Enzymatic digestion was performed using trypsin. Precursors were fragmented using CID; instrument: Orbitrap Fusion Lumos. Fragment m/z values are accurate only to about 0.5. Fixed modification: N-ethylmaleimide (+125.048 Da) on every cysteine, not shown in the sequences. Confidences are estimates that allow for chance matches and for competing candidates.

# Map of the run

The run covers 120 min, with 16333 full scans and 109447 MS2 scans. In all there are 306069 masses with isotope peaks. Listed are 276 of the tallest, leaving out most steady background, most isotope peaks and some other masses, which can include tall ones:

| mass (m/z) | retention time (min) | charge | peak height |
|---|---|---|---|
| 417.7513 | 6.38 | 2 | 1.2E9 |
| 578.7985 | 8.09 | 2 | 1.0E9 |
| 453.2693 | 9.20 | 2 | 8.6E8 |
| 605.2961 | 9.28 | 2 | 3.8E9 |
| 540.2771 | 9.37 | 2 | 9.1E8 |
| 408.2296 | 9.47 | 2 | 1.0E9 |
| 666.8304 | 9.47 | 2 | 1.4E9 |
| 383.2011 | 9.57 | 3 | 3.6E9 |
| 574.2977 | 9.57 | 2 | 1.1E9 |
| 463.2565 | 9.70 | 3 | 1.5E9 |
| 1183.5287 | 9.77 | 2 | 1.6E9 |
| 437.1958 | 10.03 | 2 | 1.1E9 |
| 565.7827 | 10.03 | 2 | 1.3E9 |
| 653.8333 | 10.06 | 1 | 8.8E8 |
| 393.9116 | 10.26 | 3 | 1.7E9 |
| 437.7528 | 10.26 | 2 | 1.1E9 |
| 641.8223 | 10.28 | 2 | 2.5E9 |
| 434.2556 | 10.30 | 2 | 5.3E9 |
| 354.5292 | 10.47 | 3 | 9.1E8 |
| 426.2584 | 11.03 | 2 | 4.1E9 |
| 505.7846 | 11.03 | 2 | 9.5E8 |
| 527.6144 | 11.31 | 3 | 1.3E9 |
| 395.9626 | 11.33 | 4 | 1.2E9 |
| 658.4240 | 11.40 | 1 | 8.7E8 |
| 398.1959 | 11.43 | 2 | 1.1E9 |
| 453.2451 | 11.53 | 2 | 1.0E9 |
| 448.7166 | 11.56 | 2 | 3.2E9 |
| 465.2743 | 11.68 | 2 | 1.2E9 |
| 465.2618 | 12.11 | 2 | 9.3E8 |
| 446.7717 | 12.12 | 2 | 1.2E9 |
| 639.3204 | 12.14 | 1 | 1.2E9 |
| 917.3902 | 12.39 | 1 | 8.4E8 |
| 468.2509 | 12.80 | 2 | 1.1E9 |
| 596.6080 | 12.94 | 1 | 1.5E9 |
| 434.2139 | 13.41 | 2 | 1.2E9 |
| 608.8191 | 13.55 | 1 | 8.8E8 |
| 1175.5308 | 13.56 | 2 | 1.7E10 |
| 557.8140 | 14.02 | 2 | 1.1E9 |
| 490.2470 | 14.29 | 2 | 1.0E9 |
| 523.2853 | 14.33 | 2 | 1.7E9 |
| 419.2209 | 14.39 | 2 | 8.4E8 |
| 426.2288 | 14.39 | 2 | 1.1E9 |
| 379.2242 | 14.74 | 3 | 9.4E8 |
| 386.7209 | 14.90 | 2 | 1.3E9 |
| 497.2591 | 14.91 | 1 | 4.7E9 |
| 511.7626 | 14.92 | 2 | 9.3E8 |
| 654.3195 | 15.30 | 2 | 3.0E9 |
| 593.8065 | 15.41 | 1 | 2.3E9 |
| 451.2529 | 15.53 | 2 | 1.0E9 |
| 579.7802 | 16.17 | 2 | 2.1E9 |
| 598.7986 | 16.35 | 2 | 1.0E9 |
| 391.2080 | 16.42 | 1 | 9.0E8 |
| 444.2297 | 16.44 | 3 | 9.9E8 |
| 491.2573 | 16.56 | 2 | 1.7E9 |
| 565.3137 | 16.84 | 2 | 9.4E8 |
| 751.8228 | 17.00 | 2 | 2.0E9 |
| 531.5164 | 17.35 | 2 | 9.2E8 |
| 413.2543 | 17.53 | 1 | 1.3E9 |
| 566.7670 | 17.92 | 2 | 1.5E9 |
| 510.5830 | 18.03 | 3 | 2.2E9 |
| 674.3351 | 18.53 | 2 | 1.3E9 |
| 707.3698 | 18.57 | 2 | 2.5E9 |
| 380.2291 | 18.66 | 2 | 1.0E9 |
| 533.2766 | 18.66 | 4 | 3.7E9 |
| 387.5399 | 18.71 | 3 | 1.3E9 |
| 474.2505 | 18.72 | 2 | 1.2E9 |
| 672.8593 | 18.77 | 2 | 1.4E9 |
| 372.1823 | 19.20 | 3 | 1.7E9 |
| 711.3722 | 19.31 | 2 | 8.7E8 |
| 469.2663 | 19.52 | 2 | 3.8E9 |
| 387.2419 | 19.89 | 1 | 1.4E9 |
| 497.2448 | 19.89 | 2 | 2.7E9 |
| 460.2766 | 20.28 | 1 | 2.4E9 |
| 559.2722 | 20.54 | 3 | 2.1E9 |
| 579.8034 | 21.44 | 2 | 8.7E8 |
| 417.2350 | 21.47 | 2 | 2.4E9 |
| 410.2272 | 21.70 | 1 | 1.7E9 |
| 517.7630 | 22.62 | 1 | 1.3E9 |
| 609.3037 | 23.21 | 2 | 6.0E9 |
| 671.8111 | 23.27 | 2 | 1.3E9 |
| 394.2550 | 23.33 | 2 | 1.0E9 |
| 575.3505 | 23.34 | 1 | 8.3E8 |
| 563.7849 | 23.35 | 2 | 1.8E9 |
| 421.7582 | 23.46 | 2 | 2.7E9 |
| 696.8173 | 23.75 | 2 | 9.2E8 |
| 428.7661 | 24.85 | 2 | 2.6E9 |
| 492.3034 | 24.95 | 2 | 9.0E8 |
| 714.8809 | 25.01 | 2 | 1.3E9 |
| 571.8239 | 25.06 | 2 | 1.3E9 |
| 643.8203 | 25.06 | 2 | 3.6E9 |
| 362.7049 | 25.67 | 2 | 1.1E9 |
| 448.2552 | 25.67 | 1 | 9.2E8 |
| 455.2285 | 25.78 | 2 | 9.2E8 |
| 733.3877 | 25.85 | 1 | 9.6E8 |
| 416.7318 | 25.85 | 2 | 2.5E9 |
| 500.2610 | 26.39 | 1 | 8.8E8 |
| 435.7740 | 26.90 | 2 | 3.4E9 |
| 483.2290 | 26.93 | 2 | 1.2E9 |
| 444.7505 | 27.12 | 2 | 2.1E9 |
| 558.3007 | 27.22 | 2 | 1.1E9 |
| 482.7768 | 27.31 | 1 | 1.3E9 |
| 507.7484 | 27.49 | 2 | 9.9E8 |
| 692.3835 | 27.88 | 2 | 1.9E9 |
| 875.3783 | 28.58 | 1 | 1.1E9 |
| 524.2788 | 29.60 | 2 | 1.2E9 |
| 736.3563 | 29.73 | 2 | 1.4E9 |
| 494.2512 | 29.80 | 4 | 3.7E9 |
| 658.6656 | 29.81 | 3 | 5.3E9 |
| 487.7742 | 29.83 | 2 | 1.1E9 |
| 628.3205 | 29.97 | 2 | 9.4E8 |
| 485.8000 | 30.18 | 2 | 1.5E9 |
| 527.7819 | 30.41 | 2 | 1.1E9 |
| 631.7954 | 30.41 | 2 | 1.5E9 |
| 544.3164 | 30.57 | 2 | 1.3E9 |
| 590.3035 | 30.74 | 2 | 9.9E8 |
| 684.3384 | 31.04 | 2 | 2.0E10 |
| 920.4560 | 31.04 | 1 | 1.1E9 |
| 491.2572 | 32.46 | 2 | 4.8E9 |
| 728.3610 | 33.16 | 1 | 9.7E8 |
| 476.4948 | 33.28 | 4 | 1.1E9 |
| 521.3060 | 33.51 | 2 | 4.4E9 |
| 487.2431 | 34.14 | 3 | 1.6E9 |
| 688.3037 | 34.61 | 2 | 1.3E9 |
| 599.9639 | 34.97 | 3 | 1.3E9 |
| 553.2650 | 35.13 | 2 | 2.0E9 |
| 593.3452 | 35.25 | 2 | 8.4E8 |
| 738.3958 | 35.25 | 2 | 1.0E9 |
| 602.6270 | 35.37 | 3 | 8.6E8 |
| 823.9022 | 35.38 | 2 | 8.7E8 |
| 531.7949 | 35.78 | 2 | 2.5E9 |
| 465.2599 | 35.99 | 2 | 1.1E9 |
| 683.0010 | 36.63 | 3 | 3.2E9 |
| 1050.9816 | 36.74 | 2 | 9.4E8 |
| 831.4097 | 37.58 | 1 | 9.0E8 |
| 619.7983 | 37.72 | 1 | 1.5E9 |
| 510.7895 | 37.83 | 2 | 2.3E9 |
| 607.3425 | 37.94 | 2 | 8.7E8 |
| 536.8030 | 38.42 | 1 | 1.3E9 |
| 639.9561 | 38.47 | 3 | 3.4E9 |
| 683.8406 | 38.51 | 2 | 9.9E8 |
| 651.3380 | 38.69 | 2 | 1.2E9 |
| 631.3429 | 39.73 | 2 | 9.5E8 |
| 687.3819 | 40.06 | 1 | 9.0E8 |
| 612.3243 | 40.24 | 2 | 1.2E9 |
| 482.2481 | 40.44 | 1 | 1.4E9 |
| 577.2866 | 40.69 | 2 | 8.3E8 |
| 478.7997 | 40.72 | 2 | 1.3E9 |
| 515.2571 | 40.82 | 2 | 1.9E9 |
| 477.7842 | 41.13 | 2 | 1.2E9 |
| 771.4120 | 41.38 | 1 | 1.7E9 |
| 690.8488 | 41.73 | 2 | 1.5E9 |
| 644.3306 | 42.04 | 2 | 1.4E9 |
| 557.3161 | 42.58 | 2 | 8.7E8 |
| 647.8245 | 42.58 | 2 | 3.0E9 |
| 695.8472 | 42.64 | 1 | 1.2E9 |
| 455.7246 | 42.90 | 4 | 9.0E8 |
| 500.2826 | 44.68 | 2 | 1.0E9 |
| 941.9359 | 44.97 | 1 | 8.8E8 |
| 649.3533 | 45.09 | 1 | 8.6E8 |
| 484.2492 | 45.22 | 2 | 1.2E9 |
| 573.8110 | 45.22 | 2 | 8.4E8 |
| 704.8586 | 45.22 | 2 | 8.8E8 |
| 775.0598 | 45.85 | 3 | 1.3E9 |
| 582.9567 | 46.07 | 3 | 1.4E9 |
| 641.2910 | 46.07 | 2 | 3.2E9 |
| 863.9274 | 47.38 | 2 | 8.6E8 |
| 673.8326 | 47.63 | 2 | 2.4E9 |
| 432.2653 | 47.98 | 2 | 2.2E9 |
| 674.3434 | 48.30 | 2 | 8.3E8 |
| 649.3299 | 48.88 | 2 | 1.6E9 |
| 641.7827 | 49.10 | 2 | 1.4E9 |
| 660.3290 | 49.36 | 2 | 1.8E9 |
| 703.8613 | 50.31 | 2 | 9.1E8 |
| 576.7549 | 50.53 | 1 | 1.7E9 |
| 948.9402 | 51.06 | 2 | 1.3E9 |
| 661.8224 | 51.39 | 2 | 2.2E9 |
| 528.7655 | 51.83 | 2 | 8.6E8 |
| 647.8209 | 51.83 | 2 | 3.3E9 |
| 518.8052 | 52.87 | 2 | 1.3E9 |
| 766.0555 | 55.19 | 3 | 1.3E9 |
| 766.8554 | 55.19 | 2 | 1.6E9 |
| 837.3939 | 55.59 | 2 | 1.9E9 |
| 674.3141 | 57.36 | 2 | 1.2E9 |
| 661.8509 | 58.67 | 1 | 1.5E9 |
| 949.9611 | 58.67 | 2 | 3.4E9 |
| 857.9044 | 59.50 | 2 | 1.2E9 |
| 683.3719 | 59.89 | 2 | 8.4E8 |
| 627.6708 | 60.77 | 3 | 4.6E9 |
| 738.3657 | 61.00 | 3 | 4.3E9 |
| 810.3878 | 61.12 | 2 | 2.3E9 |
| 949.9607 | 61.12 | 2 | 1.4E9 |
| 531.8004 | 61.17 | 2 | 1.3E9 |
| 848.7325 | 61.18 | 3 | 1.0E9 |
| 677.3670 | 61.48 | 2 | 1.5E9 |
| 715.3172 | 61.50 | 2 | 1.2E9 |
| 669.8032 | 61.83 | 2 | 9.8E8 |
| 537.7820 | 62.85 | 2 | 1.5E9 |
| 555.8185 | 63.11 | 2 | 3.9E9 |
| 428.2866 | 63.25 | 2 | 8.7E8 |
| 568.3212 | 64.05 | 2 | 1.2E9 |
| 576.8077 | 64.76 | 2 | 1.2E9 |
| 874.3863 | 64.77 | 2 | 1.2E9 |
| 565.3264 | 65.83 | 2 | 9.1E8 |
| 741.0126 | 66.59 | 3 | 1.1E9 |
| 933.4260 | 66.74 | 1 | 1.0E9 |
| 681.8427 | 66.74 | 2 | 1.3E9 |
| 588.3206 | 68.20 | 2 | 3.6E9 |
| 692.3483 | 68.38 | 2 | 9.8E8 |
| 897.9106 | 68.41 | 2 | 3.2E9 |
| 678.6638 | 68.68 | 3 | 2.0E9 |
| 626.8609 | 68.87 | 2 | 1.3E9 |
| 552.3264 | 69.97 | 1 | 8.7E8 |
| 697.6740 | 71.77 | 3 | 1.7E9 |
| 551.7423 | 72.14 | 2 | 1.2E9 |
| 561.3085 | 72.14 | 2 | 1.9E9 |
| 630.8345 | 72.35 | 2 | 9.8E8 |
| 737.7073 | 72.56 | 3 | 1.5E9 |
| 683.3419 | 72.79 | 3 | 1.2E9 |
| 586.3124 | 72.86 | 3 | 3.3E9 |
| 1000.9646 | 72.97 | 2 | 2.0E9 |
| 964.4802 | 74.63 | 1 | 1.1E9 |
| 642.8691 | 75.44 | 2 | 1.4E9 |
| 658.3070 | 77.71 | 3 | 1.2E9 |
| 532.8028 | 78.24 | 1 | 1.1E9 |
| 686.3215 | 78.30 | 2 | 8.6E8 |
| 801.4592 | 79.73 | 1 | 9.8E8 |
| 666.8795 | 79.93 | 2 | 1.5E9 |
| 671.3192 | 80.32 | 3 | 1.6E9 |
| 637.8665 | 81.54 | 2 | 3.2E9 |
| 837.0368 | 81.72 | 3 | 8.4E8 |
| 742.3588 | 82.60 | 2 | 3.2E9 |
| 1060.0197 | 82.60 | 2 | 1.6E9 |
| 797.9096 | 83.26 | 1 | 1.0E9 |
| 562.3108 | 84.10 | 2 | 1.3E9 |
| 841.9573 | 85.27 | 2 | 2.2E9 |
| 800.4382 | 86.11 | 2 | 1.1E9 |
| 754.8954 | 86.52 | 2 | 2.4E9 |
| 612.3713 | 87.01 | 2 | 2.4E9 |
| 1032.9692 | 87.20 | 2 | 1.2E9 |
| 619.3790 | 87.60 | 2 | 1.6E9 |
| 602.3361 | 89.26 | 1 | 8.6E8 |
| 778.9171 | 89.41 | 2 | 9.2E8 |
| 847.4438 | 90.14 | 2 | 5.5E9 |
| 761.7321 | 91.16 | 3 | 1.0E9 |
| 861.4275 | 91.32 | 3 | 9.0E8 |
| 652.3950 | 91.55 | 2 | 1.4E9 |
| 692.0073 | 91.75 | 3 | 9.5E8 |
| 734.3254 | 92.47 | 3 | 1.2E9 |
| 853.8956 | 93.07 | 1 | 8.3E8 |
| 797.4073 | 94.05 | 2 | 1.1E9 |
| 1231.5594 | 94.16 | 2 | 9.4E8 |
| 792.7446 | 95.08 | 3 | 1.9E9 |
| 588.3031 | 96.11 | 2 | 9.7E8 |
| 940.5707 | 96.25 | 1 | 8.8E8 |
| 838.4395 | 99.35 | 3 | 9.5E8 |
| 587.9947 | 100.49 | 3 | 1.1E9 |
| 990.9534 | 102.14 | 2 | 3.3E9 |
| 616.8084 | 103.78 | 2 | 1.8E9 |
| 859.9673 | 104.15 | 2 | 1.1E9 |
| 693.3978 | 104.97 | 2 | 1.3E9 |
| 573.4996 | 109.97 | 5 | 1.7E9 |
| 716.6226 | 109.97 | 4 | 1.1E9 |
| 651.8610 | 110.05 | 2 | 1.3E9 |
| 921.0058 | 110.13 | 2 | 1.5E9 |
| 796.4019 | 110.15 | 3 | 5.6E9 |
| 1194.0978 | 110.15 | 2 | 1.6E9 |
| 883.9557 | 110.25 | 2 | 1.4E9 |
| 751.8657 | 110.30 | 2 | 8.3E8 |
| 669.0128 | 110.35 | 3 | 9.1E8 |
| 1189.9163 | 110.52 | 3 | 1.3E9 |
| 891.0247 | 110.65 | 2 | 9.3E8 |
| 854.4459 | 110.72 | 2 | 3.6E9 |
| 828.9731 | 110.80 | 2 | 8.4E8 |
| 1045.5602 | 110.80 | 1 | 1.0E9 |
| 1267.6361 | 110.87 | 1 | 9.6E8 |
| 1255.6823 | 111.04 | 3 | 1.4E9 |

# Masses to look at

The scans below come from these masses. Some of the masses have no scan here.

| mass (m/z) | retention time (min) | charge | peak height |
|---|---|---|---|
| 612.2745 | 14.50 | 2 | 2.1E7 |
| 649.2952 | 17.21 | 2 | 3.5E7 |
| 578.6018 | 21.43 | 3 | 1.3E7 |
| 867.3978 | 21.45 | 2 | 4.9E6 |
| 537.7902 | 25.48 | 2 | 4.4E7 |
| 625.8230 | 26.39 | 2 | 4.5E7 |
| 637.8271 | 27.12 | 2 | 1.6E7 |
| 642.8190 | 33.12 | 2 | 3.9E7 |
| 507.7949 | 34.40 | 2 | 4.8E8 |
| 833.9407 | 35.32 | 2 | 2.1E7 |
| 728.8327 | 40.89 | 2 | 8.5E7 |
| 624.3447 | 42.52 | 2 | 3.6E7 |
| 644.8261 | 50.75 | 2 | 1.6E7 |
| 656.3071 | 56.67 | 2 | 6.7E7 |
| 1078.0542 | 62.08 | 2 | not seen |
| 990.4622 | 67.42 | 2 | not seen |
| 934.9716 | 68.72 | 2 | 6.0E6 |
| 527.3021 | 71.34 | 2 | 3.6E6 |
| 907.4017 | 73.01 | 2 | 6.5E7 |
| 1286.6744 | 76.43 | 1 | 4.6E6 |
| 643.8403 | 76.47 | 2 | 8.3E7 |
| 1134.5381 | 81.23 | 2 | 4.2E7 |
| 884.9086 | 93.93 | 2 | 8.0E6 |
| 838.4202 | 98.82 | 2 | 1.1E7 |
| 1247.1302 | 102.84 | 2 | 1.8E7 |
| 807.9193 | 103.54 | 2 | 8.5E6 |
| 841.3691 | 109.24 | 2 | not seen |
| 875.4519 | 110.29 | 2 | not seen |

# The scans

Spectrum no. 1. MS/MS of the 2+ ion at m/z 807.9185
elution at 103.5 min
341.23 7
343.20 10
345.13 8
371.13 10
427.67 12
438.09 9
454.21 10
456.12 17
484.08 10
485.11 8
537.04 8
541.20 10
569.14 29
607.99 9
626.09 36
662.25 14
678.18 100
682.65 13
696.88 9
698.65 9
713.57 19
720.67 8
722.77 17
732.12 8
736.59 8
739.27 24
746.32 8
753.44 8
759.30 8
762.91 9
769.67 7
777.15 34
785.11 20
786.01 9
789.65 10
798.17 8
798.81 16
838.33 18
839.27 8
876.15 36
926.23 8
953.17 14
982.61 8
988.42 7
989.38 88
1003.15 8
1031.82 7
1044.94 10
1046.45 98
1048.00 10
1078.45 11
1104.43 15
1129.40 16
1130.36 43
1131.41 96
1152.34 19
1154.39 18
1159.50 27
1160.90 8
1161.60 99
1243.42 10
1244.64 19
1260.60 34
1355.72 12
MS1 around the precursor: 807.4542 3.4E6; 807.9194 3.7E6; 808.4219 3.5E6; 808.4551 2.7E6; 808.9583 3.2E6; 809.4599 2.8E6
Identified fragments: none made
Peptide matches: no confident match

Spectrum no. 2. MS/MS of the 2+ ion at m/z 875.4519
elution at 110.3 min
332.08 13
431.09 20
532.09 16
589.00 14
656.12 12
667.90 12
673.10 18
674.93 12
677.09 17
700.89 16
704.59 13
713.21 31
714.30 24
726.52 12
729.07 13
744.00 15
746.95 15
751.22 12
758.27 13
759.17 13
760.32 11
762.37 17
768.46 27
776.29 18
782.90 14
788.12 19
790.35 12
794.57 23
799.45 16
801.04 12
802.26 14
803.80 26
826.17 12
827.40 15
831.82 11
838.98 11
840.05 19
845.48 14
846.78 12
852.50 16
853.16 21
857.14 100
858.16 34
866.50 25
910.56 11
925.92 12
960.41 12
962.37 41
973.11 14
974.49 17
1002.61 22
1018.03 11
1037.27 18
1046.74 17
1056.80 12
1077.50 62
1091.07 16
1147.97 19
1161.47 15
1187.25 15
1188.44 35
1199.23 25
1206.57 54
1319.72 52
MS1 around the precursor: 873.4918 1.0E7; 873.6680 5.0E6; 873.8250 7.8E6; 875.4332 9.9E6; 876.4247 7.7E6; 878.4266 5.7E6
Identified fragments:
mz,ion
332.08,b3
431.09,b4
673.10,b6
788.12,b7
866.50,precursor-H2O^2
962.37,y8
1077.50,y9
1161.47,b10
1206.57,y10
1319.72,y11
Peptide matches:
* MEAVLEDPYILITDK (high)

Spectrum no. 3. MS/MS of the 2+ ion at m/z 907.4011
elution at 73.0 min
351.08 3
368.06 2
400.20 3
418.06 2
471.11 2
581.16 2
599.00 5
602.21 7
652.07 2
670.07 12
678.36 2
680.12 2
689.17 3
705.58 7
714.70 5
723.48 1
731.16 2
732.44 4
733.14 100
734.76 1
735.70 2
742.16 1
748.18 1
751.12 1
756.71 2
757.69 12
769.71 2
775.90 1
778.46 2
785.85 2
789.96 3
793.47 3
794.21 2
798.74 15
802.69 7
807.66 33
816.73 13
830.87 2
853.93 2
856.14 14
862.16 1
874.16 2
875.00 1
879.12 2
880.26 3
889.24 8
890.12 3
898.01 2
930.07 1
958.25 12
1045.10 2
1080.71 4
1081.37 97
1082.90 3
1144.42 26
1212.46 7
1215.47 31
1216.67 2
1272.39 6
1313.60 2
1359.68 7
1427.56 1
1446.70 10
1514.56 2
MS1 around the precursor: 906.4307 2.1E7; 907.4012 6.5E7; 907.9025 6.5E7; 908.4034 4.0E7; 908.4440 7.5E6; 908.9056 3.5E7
Identified fragments:
mz,ion
351.08,y2-NH3
368.06,y2
581.16,y5-H2O
599.00,y5
602.21,b5
670.07,y6
733.14,b6
807.66,b14-H2O^2
816.73,b14^2
856.14,y7
958.25,b8
1081.37,y9
1144.42,b9
1212.46,y10
1215.47,b10
1272.39,b11
1313.60,y11
1359.68,b12
1446.70,b13
Peptide matches:
* RETNTMPQWAGSSWY (very high)

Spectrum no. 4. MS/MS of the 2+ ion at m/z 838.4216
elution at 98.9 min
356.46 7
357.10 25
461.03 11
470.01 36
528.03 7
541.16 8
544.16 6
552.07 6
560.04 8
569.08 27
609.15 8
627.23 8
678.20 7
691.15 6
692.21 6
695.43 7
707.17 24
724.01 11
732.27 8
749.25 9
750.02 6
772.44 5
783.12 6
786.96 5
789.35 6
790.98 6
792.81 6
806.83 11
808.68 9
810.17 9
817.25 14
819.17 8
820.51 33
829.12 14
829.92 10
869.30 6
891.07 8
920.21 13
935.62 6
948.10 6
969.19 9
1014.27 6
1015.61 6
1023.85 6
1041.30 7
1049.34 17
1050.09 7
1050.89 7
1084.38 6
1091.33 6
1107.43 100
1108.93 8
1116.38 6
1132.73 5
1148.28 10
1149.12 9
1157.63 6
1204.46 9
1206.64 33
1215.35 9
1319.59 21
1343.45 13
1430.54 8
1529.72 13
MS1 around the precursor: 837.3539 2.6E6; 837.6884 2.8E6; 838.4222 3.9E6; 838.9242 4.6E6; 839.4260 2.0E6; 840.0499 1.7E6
Identified fragments:
mz,ion
357.10,b2
461.03,y4
470.01,b3
541.16,a4
552.07,b4-NH3
560.04,y5
569.08,b4
609.15,b5-NH3
707.17,y6
724.01,b6-NH3
820.51,y7
829.12,precursor-H2O^2
969.19,b8
1107.43,y10
1116.38,b9
1206.64,y11
1215.35,b10
1319.59,y12
1430.54,b12
1529.72,b13
Peptide matches:
* CQLVGDDLFVTNVK (very high)

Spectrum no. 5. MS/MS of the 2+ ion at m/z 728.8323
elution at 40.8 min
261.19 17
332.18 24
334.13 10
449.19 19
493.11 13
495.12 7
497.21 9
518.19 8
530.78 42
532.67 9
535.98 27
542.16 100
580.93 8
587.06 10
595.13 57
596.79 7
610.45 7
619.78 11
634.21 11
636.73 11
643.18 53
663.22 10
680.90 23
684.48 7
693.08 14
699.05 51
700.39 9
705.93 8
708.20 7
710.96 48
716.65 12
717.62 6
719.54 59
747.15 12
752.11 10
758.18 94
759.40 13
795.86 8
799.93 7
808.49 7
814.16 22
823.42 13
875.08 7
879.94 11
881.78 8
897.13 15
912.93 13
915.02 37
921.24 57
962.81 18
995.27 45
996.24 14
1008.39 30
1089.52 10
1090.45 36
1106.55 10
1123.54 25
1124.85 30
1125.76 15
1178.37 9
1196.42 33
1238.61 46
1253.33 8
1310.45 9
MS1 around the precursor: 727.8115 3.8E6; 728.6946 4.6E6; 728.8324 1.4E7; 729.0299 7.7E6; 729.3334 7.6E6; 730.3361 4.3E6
Identified fragments:
mz,ion
261.19,y3
332.18,y4
334.13,b3
449.19,b4
518.19,b5-H2O
535.98,b5
542.16,y6
619.78,y12^2
643.18,y7
684.48,y13-H2O^2
699.05,b6
719.54,precursor-H2O^2
758.18,y8
814.16,b7
897.13,b8-H2O
915.02,b8
921.24,y9
1008.39,y10
1123.54,y11
1178.37,b11-H2O
1196.42,b11
1238.61,y12
1253.33,b12
1310.45,b13
Peptide matches:
* AFDDSYDTPIAGGK (very high)

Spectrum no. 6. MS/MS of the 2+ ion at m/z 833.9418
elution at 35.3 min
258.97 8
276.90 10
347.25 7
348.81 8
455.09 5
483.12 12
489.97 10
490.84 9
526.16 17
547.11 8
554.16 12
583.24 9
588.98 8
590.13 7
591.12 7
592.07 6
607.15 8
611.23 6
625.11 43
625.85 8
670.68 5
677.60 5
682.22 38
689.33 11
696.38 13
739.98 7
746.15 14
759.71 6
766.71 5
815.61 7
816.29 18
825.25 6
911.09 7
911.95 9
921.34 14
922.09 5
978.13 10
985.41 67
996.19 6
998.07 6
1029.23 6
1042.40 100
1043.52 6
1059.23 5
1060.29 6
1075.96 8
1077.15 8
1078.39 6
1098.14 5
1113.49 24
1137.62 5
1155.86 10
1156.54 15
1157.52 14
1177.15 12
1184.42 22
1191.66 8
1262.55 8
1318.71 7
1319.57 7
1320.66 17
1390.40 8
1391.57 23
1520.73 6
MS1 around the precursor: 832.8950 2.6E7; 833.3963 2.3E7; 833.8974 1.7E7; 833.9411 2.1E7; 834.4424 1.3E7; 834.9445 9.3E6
Identified fragments:
mz,ion
258.97,y2-NH3
455.09,a6
483.12,b6
526.16,a7
547.11,y5
554.16,b7
607.15,b8-H2O
625.11,b8
677.60,y16^2
682.22,b9
689.33,y7
746.15,y8
921.34,b12
985.41,y11
1042.40,y12
1043.52,y12 iso1
1113.49,y13
1184.42,y14
1191.66,b16
1262.55,b17
1391.57,b18
1520.73,b19
Peptide matches:
* AAAVAVAAGPAAGAAAAEEK (very high)

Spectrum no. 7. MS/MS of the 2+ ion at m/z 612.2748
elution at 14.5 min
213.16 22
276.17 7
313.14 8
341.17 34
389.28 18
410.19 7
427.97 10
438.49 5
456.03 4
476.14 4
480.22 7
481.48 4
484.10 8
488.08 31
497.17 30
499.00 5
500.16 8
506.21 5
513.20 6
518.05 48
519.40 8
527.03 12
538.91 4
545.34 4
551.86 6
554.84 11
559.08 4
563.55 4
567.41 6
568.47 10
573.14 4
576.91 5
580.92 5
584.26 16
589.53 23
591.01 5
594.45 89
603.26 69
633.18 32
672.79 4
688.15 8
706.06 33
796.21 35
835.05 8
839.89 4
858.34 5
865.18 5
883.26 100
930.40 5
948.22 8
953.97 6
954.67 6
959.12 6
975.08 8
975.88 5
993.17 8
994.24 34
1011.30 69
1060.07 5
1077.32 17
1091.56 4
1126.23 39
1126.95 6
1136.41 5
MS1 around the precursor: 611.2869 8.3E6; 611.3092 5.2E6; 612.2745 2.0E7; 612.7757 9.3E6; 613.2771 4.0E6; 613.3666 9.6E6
Identified fragments:
mz,ion
213.16,b2
276.17,y2
313.14,a3
341.17,b3
389.28,y3
410.19,b4-H2O
427.97,b4
497.17,y8-H2O^2
500.16,y4-H2O
506.21,y8^2
518.05,y4
554.84,y9-H2O^2
563.55,y9^2
573.14,b5-H2O
591.01,b5
603.26,precursor-H2O^2
633.18,y5
688.15,b6-H2O
706.06,b6
796.21,y6
835.05,b7
865.18,y7-H2O
883.26,y7
948.22,b8
993.17,y8-H2O
1011.30,y8
1077.32,b9
1126.23,y9
Peptide matches:
* PDQSYDELEK (very high)

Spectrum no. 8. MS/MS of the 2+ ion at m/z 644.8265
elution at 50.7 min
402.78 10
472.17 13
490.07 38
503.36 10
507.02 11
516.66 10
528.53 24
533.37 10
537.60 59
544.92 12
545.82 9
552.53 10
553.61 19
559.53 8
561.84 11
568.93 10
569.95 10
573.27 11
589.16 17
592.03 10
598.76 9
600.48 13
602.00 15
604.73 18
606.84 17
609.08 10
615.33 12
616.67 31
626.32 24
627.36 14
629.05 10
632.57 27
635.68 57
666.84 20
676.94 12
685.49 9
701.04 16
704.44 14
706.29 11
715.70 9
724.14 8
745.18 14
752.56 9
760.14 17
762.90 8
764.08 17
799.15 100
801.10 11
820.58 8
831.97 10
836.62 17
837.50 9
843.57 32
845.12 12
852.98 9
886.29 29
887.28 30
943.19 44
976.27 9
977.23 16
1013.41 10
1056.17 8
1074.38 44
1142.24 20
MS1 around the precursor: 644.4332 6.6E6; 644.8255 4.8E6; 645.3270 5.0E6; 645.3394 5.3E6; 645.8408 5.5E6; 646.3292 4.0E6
Identified fragments:
mz,ion
490.07,b5
537.60,y10^2
589.16,y5
635.68,precursor-H2O^2
799.15,y7
886.29,y8
943.19,y9
1013.41,b10
1056.17,y10-H2O
1074.38,y10
Peptide matches:
* VDMGSPILEAEK (moderate)

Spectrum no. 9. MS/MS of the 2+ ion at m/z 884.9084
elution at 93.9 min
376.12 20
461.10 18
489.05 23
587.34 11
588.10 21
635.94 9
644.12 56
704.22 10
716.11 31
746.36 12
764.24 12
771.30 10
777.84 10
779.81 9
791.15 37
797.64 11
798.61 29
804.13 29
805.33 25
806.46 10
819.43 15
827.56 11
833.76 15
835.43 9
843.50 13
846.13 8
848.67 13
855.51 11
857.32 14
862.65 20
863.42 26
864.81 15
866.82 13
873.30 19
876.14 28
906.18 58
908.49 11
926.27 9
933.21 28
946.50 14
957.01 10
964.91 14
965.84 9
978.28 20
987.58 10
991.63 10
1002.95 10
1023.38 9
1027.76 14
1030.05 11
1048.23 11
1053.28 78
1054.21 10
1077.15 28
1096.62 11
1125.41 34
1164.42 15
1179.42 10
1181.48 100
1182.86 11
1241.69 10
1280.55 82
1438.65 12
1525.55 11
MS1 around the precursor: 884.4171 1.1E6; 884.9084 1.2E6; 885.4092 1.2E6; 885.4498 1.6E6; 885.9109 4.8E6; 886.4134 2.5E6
Identified fragments:
mz,ion
376.12,b3
461.10,a4
489.05,b4
588.10,b5
644.12,y6
716.11,b6
791.15,y7
819.43,y14^2
846.13,b7-NH3
863.42,b7
906.18,y8
978.28,b8
1053.28,y9
1054.21,y9 iso1
1125.41,b9
1164.42,y10-NH3
1181.48,y10
1280.55,y11
1438.65,b12
1525.55,b13
Peptide matches:
* MDEIVQFDFPTDSPK (very high)

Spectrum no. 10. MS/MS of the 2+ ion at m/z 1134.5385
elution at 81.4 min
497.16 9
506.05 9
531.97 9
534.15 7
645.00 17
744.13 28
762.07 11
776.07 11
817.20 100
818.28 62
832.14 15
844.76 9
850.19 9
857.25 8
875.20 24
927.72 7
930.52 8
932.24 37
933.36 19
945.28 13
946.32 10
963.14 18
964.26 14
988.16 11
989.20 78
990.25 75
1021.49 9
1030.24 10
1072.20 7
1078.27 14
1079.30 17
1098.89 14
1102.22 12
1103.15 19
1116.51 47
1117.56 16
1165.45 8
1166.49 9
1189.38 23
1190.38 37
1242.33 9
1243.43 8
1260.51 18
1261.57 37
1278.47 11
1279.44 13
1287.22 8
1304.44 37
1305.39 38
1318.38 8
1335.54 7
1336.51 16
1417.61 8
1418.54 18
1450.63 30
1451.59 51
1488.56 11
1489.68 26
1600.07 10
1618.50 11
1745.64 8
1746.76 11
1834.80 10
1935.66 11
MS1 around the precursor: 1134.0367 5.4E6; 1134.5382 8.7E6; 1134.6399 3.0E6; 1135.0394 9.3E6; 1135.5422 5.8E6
Identified fragments: none made
Peptide matches: no peptide assigned

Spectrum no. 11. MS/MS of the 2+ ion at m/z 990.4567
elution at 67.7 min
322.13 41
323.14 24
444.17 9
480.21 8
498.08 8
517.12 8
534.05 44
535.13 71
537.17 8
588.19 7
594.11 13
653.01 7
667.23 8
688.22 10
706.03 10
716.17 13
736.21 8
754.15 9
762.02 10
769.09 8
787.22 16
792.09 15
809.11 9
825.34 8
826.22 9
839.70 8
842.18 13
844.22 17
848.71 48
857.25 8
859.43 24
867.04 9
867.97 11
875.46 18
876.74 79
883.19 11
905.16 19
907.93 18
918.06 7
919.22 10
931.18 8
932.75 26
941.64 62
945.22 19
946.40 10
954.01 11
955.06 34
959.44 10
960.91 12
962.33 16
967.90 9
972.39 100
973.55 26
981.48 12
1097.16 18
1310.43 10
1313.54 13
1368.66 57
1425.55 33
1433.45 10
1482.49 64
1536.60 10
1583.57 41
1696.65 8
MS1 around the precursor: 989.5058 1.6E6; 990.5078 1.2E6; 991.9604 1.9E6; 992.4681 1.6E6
Identified fragments:
mz,ion
480.21,b5-H2O
498.08,b5
688.22,y6-H2O
848.71,y15^2
981.48,precursor-H2O^2
1368.66,y11
1425.55,y12
1482.49,y13
1583.57,y14
1696.65,y15
Peptide matches:
* GIILTGGPSSCYEEDSAR (very high)

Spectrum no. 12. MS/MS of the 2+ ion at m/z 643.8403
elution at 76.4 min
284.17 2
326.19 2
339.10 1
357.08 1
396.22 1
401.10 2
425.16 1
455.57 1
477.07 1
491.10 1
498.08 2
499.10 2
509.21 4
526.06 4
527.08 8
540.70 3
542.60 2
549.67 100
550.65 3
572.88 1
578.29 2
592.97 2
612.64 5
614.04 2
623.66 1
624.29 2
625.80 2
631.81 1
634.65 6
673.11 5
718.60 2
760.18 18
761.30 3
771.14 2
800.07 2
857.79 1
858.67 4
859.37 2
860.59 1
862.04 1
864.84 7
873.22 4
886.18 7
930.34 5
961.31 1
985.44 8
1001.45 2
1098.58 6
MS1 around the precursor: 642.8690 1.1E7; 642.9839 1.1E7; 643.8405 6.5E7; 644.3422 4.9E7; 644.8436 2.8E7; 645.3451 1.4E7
Identified fragments:
mz,ion
326.19,y3
526.06,y5
527.08,b6
549.67,y11^2 or b11^2
634.65,precursor-H2O^2
673.11,y6
760.18,y7
873.22,y8
930.34,y9
Peptide matches:
* TSPAGISFTVHGL (very high)

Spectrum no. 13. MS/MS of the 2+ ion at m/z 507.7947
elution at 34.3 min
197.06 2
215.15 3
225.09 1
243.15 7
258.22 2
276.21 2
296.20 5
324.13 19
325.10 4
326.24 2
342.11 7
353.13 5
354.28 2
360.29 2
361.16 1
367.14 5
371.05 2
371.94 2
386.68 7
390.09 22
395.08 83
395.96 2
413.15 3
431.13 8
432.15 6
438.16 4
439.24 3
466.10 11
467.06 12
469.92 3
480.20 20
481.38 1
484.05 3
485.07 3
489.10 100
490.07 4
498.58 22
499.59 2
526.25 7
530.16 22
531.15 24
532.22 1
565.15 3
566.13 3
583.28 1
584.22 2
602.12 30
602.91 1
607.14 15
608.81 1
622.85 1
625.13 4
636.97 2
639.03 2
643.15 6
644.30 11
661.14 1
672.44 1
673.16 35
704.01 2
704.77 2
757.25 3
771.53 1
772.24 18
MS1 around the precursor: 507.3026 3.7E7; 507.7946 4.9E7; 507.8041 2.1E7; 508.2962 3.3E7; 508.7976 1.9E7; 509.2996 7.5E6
Identified fragments:
mz,ion
215.15,a2
243.15,b2
324.13,b3-H2O
342.11,b3
390.09,y3
395.08,b4-H2O
395.96,b4-H2O iso1
413.15,b4
489.10,y4
490.07,y4 iso1
498.58,precursor-H2O^2
526.25,b5
584.22,y5-H2O
602.12,y5
607.14,b6-H2O
625.13,b6
673.16,y6
772.24,y7
Peptide matches:
* ELVAIVNEK (very high)

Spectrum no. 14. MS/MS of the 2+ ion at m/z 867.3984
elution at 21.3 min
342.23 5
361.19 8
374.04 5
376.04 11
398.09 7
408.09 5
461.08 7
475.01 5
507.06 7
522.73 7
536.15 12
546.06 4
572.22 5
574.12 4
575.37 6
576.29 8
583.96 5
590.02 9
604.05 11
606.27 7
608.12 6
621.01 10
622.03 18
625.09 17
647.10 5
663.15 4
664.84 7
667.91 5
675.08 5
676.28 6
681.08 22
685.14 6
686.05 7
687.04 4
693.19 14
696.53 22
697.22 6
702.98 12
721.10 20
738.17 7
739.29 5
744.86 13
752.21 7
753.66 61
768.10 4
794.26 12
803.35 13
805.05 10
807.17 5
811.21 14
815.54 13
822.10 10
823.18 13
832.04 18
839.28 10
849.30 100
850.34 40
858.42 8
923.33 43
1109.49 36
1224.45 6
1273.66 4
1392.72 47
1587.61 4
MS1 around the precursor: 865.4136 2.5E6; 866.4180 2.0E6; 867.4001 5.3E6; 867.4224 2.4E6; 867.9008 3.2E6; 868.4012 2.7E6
Identified fragments:
mz,ion
342.23,b3
461.08,y4
608.12,b6-NH3
625.09,b6
696.53,y12^2
744.86,b13^2 or y13-H2O^2
753.66,y13^2
794.26,b8-NH3 or b14^2
811.21,b8
858.42,precursor-H2O^2
923.33,y7
1109.49,y9
1224.45,y10
1273.66,b11
1392.72,y12
1587.61,b14
Peptide matches:
* NINPADGEPCHNTVK (very high)

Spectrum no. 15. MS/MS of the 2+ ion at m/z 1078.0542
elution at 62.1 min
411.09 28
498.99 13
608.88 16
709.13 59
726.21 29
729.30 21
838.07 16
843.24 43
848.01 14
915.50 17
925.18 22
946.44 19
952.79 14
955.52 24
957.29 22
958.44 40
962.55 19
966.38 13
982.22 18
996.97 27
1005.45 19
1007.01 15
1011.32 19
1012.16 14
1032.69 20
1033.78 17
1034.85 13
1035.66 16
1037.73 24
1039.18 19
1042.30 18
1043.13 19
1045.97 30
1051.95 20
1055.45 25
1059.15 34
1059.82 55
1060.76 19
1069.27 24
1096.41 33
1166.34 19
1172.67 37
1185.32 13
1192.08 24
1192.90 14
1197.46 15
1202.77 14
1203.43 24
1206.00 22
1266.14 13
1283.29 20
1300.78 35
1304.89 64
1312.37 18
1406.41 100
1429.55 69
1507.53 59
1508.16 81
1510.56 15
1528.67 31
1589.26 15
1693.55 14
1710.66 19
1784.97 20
Identified fragments:
mz,ion
411.09,b4-NH3
498.99,b5
709.13,b7-NH3
726.21,b7
729.30,y7
843.24,y8
957.29,y18^2
958.44,y9
966.38,b9-NH3
1042.30,y10-NH3
1059.15,y10
1069.27,precursor-H2O^2
1096.41,b10
1172.67,y11
1197.46,b11
1300.78,y12
1312.37,b12
1429.55,y13
1510.56,y14-H2O
1528.67,y14
1693.55,b16-NH3
1710.66,b16
1784.97,y17
Peptide matches:
* QIEGAQVEQITDNNGLQAVK (very high)

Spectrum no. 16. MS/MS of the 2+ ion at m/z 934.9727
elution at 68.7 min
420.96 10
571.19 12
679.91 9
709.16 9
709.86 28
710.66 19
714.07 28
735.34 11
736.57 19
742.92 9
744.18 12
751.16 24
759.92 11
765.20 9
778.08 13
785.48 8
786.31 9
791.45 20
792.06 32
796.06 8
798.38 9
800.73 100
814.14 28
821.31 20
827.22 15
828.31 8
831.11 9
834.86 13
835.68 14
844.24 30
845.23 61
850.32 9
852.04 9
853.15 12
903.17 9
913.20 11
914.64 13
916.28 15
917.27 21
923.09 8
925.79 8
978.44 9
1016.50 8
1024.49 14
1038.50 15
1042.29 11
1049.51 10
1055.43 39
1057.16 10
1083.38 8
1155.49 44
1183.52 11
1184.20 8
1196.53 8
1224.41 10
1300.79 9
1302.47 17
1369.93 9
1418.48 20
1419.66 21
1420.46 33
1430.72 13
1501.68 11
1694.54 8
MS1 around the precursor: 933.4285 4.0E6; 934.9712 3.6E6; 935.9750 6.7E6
Identified fragments:
mz,ion
420.96,y4-H2O
571.19,b5
714.07,y6
786.31,b7
800.73,b14^2
827.22,y7
828.31,y7 iso1
925.79,precursor-H2O^2
1024.49,b9-H2O
1042.29,b9
1083.38,y9
1155.49,b10
1302.47,b11
1430.72,b12
1501.68,b13
Peptide matches:
* KIEEASQQQIFQAVSY (very high)

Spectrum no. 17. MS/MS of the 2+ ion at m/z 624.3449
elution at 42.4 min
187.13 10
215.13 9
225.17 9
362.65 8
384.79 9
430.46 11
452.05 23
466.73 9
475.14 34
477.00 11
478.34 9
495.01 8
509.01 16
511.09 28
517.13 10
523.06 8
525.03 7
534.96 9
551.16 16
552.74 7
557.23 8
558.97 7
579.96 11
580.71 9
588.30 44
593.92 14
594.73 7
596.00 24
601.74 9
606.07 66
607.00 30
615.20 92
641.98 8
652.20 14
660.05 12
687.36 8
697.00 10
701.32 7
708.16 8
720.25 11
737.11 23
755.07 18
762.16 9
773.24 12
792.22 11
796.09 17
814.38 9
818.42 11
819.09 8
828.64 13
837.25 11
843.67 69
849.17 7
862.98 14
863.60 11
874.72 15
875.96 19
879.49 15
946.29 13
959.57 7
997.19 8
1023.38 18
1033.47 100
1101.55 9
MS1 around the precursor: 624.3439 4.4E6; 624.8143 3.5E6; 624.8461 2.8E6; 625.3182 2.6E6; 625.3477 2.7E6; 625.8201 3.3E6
Identified fragments:
mz,ion
187.13,a2
215.13,b2
475.14,y4
588.30,y5
615.20,precursor-H2O^2
660.05,b7
687.36,y6
773.24,b8
814.38,y8-NH3
946.29,y9
959.57,a10
1033.47,y10
1101.55,b11
Peptide matches:
* TLSDGSVITLNK (high)

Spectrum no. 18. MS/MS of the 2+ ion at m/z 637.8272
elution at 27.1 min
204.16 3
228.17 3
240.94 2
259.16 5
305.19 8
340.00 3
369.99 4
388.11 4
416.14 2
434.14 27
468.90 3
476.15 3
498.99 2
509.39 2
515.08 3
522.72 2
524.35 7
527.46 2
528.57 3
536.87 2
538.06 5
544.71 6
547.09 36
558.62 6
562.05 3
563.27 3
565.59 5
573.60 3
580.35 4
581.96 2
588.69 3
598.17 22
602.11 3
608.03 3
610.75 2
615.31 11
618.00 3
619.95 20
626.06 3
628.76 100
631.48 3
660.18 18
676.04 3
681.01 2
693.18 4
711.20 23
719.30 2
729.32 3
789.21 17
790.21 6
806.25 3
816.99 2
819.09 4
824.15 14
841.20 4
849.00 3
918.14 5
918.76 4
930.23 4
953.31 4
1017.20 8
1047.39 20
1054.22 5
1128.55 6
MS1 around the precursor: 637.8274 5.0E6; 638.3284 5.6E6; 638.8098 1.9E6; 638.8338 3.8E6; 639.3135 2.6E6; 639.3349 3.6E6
Identified fragments:
mz,ion
204.16,y2
228.17,b2
305.19,y3
340.00,b3-NH3
416.14,y4-H2O
434.14,y4
547.09,y5
598.17,b5-NH3
615.31,b5
628.76,precursor-H2O^2
660.18,y6
711.20,b6-NH3
789.21,y7
790.21,y7 iso1
824.15,b7-NH3
841.20,b7
953.31,b8-NH3
1047.39,y9
Peptide matches:
* QVEEEIIETGK (very high)

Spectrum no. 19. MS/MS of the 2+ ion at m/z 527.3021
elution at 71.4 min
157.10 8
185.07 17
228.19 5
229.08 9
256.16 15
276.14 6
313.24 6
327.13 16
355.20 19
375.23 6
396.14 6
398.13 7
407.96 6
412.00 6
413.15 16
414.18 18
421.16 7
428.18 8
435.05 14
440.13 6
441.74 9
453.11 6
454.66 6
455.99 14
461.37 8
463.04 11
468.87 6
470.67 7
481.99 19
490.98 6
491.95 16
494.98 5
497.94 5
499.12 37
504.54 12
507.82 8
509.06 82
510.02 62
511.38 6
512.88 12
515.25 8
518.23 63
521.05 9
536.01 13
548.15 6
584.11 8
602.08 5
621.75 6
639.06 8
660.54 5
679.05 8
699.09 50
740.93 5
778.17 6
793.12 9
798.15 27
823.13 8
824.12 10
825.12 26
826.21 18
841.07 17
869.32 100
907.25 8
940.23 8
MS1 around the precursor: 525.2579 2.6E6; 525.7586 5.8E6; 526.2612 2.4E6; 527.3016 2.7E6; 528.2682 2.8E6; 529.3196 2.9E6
Identified fragments:
mz,ion
157.10,a2
185.07,b2
228.19,a3
256.16,b3
276.14,y2
355.20,b4
435.05,y7^2
491.95,y8^2
536.01,y4
699.09,y5
778.17,b7
798.15,y6
869.32,y7
907.25,b8
Peptide matches:
* ALAVYFLEK (very high)

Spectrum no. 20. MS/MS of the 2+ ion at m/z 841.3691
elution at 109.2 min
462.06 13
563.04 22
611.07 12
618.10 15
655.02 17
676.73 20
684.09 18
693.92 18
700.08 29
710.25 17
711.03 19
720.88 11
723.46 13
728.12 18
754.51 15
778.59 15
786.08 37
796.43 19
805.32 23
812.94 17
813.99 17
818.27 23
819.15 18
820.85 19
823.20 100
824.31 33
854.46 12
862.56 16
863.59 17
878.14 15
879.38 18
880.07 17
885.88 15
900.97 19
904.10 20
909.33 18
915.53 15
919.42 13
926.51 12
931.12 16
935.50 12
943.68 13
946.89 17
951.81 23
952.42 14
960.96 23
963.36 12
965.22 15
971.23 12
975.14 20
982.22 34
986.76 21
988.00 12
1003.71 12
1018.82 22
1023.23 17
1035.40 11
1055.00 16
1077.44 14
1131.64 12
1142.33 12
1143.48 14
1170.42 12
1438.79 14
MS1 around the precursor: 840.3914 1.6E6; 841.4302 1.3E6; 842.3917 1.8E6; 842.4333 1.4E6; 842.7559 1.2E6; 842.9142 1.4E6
Identified fragments: none made
Peptide matches: no peptide assigned

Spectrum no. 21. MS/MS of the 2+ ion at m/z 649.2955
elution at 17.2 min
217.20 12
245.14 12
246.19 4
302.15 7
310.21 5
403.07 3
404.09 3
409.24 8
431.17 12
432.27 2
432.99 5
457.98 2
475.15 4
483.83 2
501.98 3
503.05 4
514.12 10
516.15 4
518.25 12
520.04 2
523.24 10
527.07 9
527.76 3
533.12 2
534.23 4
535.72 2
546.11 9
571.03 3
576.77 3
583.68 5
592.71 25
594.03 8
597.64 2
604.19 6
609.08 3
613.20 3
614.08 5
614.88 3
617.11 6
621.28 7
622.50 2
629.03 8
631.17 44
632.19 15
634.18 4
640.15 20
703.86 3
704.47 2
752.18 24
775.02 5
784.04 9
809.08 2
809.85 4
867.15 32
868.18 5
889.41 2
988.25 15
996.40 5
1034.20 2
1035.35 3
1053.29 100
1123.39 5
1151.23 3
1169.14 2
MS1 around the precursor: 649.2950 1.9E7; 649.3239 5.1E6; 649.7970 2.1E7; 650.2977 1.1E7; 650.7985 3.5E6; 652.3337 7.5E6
Identified fragments:
mz,ion
217.20,a2
245.14,b2
302.15,b3
403.07,a4
409.24,y3
431.17,b4
432.27,b4 iso1
518.25,a5 or y10-H2O^2
523.24,y4
527.07,y10^2
546.11,b5
592.71,y11^2
594.03,y5
634.18,y6-NH3
640.15,precursor-H2O^2
752.18,y7
867.15,y8
868.18,y8 iso1
889.41,b9
996.40,y9
1053.29,y10
1123.39,b11
Peptide matches:
* IMGEDTGANYAR (very high)

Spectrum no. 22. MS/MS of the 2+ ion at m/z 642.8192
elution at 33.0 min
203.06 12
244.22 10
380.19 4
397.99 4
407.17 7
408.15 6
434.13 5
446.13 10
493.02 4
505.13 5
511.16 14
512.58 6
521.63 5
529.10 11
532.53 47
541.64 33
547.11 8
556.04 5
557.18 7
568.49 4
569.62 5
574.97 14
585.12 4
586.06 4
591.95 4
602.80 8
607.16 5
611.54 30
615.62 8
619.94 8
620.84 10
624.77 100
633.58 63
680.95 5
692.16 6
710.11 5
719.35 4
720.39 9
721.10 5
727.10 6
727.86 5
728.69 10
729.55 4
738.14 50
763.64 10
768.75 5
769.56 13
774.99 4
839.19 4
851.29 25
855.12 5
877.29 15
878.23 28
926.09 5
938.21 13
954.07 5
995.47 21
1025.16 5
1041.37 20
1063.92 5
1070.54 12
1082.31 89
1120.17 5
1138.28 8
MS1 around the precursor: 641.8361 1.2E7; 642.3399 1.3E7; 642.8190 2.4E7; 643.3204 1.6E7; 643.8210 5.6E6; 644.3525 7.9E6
Identified fragments:
mz,ion
203.06,b2
434.13,b5
446.13,y4
529.10,b6-H2O
541.64,y10^2
547.11,b6
557.18,y5-H2O
574.97,y5
633.58,precursor-H2O^2
692.16,b7-H2O
710.11,b7
721.10,y6-NH3
738.14,y6
839.19,b8
851.29,y7
938.21,y8
954.07,b9
995.47,y9
1025.16,b10
1082.31,y10
1138.28,b11
Peptide matches:
* TTSGSLYEDALK (very high)

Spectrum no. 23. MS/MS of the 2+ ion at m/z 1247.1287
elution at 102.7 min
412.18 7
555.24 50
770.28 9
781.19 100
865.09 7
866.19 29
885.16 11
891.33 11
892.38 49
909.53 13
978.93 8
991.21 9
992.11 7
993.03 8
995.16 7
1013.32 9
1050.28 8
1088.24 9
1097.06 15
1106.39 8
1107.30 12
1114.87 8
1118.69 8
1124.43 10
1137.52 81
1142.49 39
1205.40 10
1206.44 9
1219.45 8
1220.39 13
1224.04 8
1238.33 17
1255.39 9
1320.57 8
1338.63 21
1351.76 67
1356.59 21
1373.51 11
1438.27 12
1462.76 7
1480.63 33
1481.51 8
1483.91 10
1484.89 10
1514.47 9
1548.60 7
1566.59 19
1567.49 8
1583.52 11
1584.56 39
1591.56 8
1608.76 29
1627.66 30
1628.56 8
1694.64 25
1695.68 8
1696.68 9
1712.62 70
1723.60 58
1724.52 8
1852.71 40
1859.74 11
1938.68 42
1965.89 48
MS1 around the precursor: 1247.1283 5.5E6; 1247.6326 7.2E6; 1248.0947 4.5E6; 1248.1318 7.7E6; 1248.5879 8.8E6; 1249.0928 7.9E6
Identified fragments:
mz,ion
412.18,b5-NH3
555.24,y5
770.28,b8
781.19,y7
885.16,b9
891.33,y8-H2O
892.38,y8-NH3
909.53,y8
995.16,b10-H2O
1013.32,b10
1097.06,y18^2
1124.43,b11-H2O
1137.52,y9
1142.49,b11
1220.39,y10-H2O
1255.39,b12
1338.63,b13-H2O
1351.76,y11
1356.59,b13
1462.76,y12-H2O
1480.63,y12
1481.51,y12 iso1
1566.59,b14-H2O
1584.56,b14
1608.76,y13
1694.64,b15-H2O
1712.62,b15
1723.60,y14
1724.52,y14 iso1
1852.71,y15
1938.68,b17
1965.89,y16
Peptide matches:
* GGSVQVLEDQELTCQPEPLVVK (very high)

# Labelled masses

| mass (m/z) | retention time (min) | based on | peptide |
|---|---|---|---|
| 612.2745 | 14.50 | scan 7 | PDQSYDELEK |
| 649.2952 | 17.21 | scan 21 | IMGEDTGANYAR |
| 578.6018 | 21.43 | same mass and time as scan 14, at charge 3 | NINPADGEPCHNTVK |
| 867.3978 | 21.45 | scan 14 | NINPADGEPCHNTVK |
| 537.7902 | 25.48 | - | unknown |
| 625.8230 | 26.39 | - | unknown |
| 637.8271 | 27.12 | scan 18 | QVEEEIIETGK |
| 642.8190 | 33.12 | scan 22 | TTSGSLYEDALK |
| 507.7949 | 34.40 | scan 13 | ELVAIVNEK |
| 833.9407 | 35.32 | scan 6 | AAAVAVAAGPAAGAAAAEEK |
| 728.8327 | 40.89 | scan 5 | AFDDSYDTPIAGGK |
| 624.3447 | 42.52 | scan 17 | TLSDGSVITLNK |
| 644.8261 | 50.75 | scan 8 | VDMGSPILEAEK (uncertain) |
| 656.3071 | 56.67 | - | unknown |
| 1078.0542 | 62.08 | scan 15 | QIEGAQVEQITDNNGLQAVK |
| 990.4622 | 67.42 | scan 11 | GIILTGGPSSCYEEDSAR |
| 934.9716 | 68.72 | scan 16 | KIEEASQQQIFQAVSY |
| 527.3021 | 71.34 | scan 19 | ALAVYFLEK |
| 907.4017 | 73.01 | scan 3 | RETNTMPQWAGSSWY |
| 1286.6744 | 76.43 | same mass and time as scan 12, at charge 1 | TSPAGISFTVHGL |
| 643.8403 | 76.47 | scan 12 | TSPAGISFTVHGL |
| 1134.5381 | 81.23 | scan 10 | unknown |
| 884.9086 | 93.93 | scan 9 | MDEIVQFDFPTDSPK |
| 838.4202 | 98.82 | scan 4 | CQLVGDDLFVTNVK |
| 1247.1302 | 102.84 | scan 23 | GGSVQVLEDQELTCQPEPLVVK |
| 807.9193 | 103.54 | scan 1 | unknown |
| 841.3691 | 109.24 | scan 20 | unknown |
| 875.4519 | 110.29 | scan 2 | MEAVLEDPYILITDK |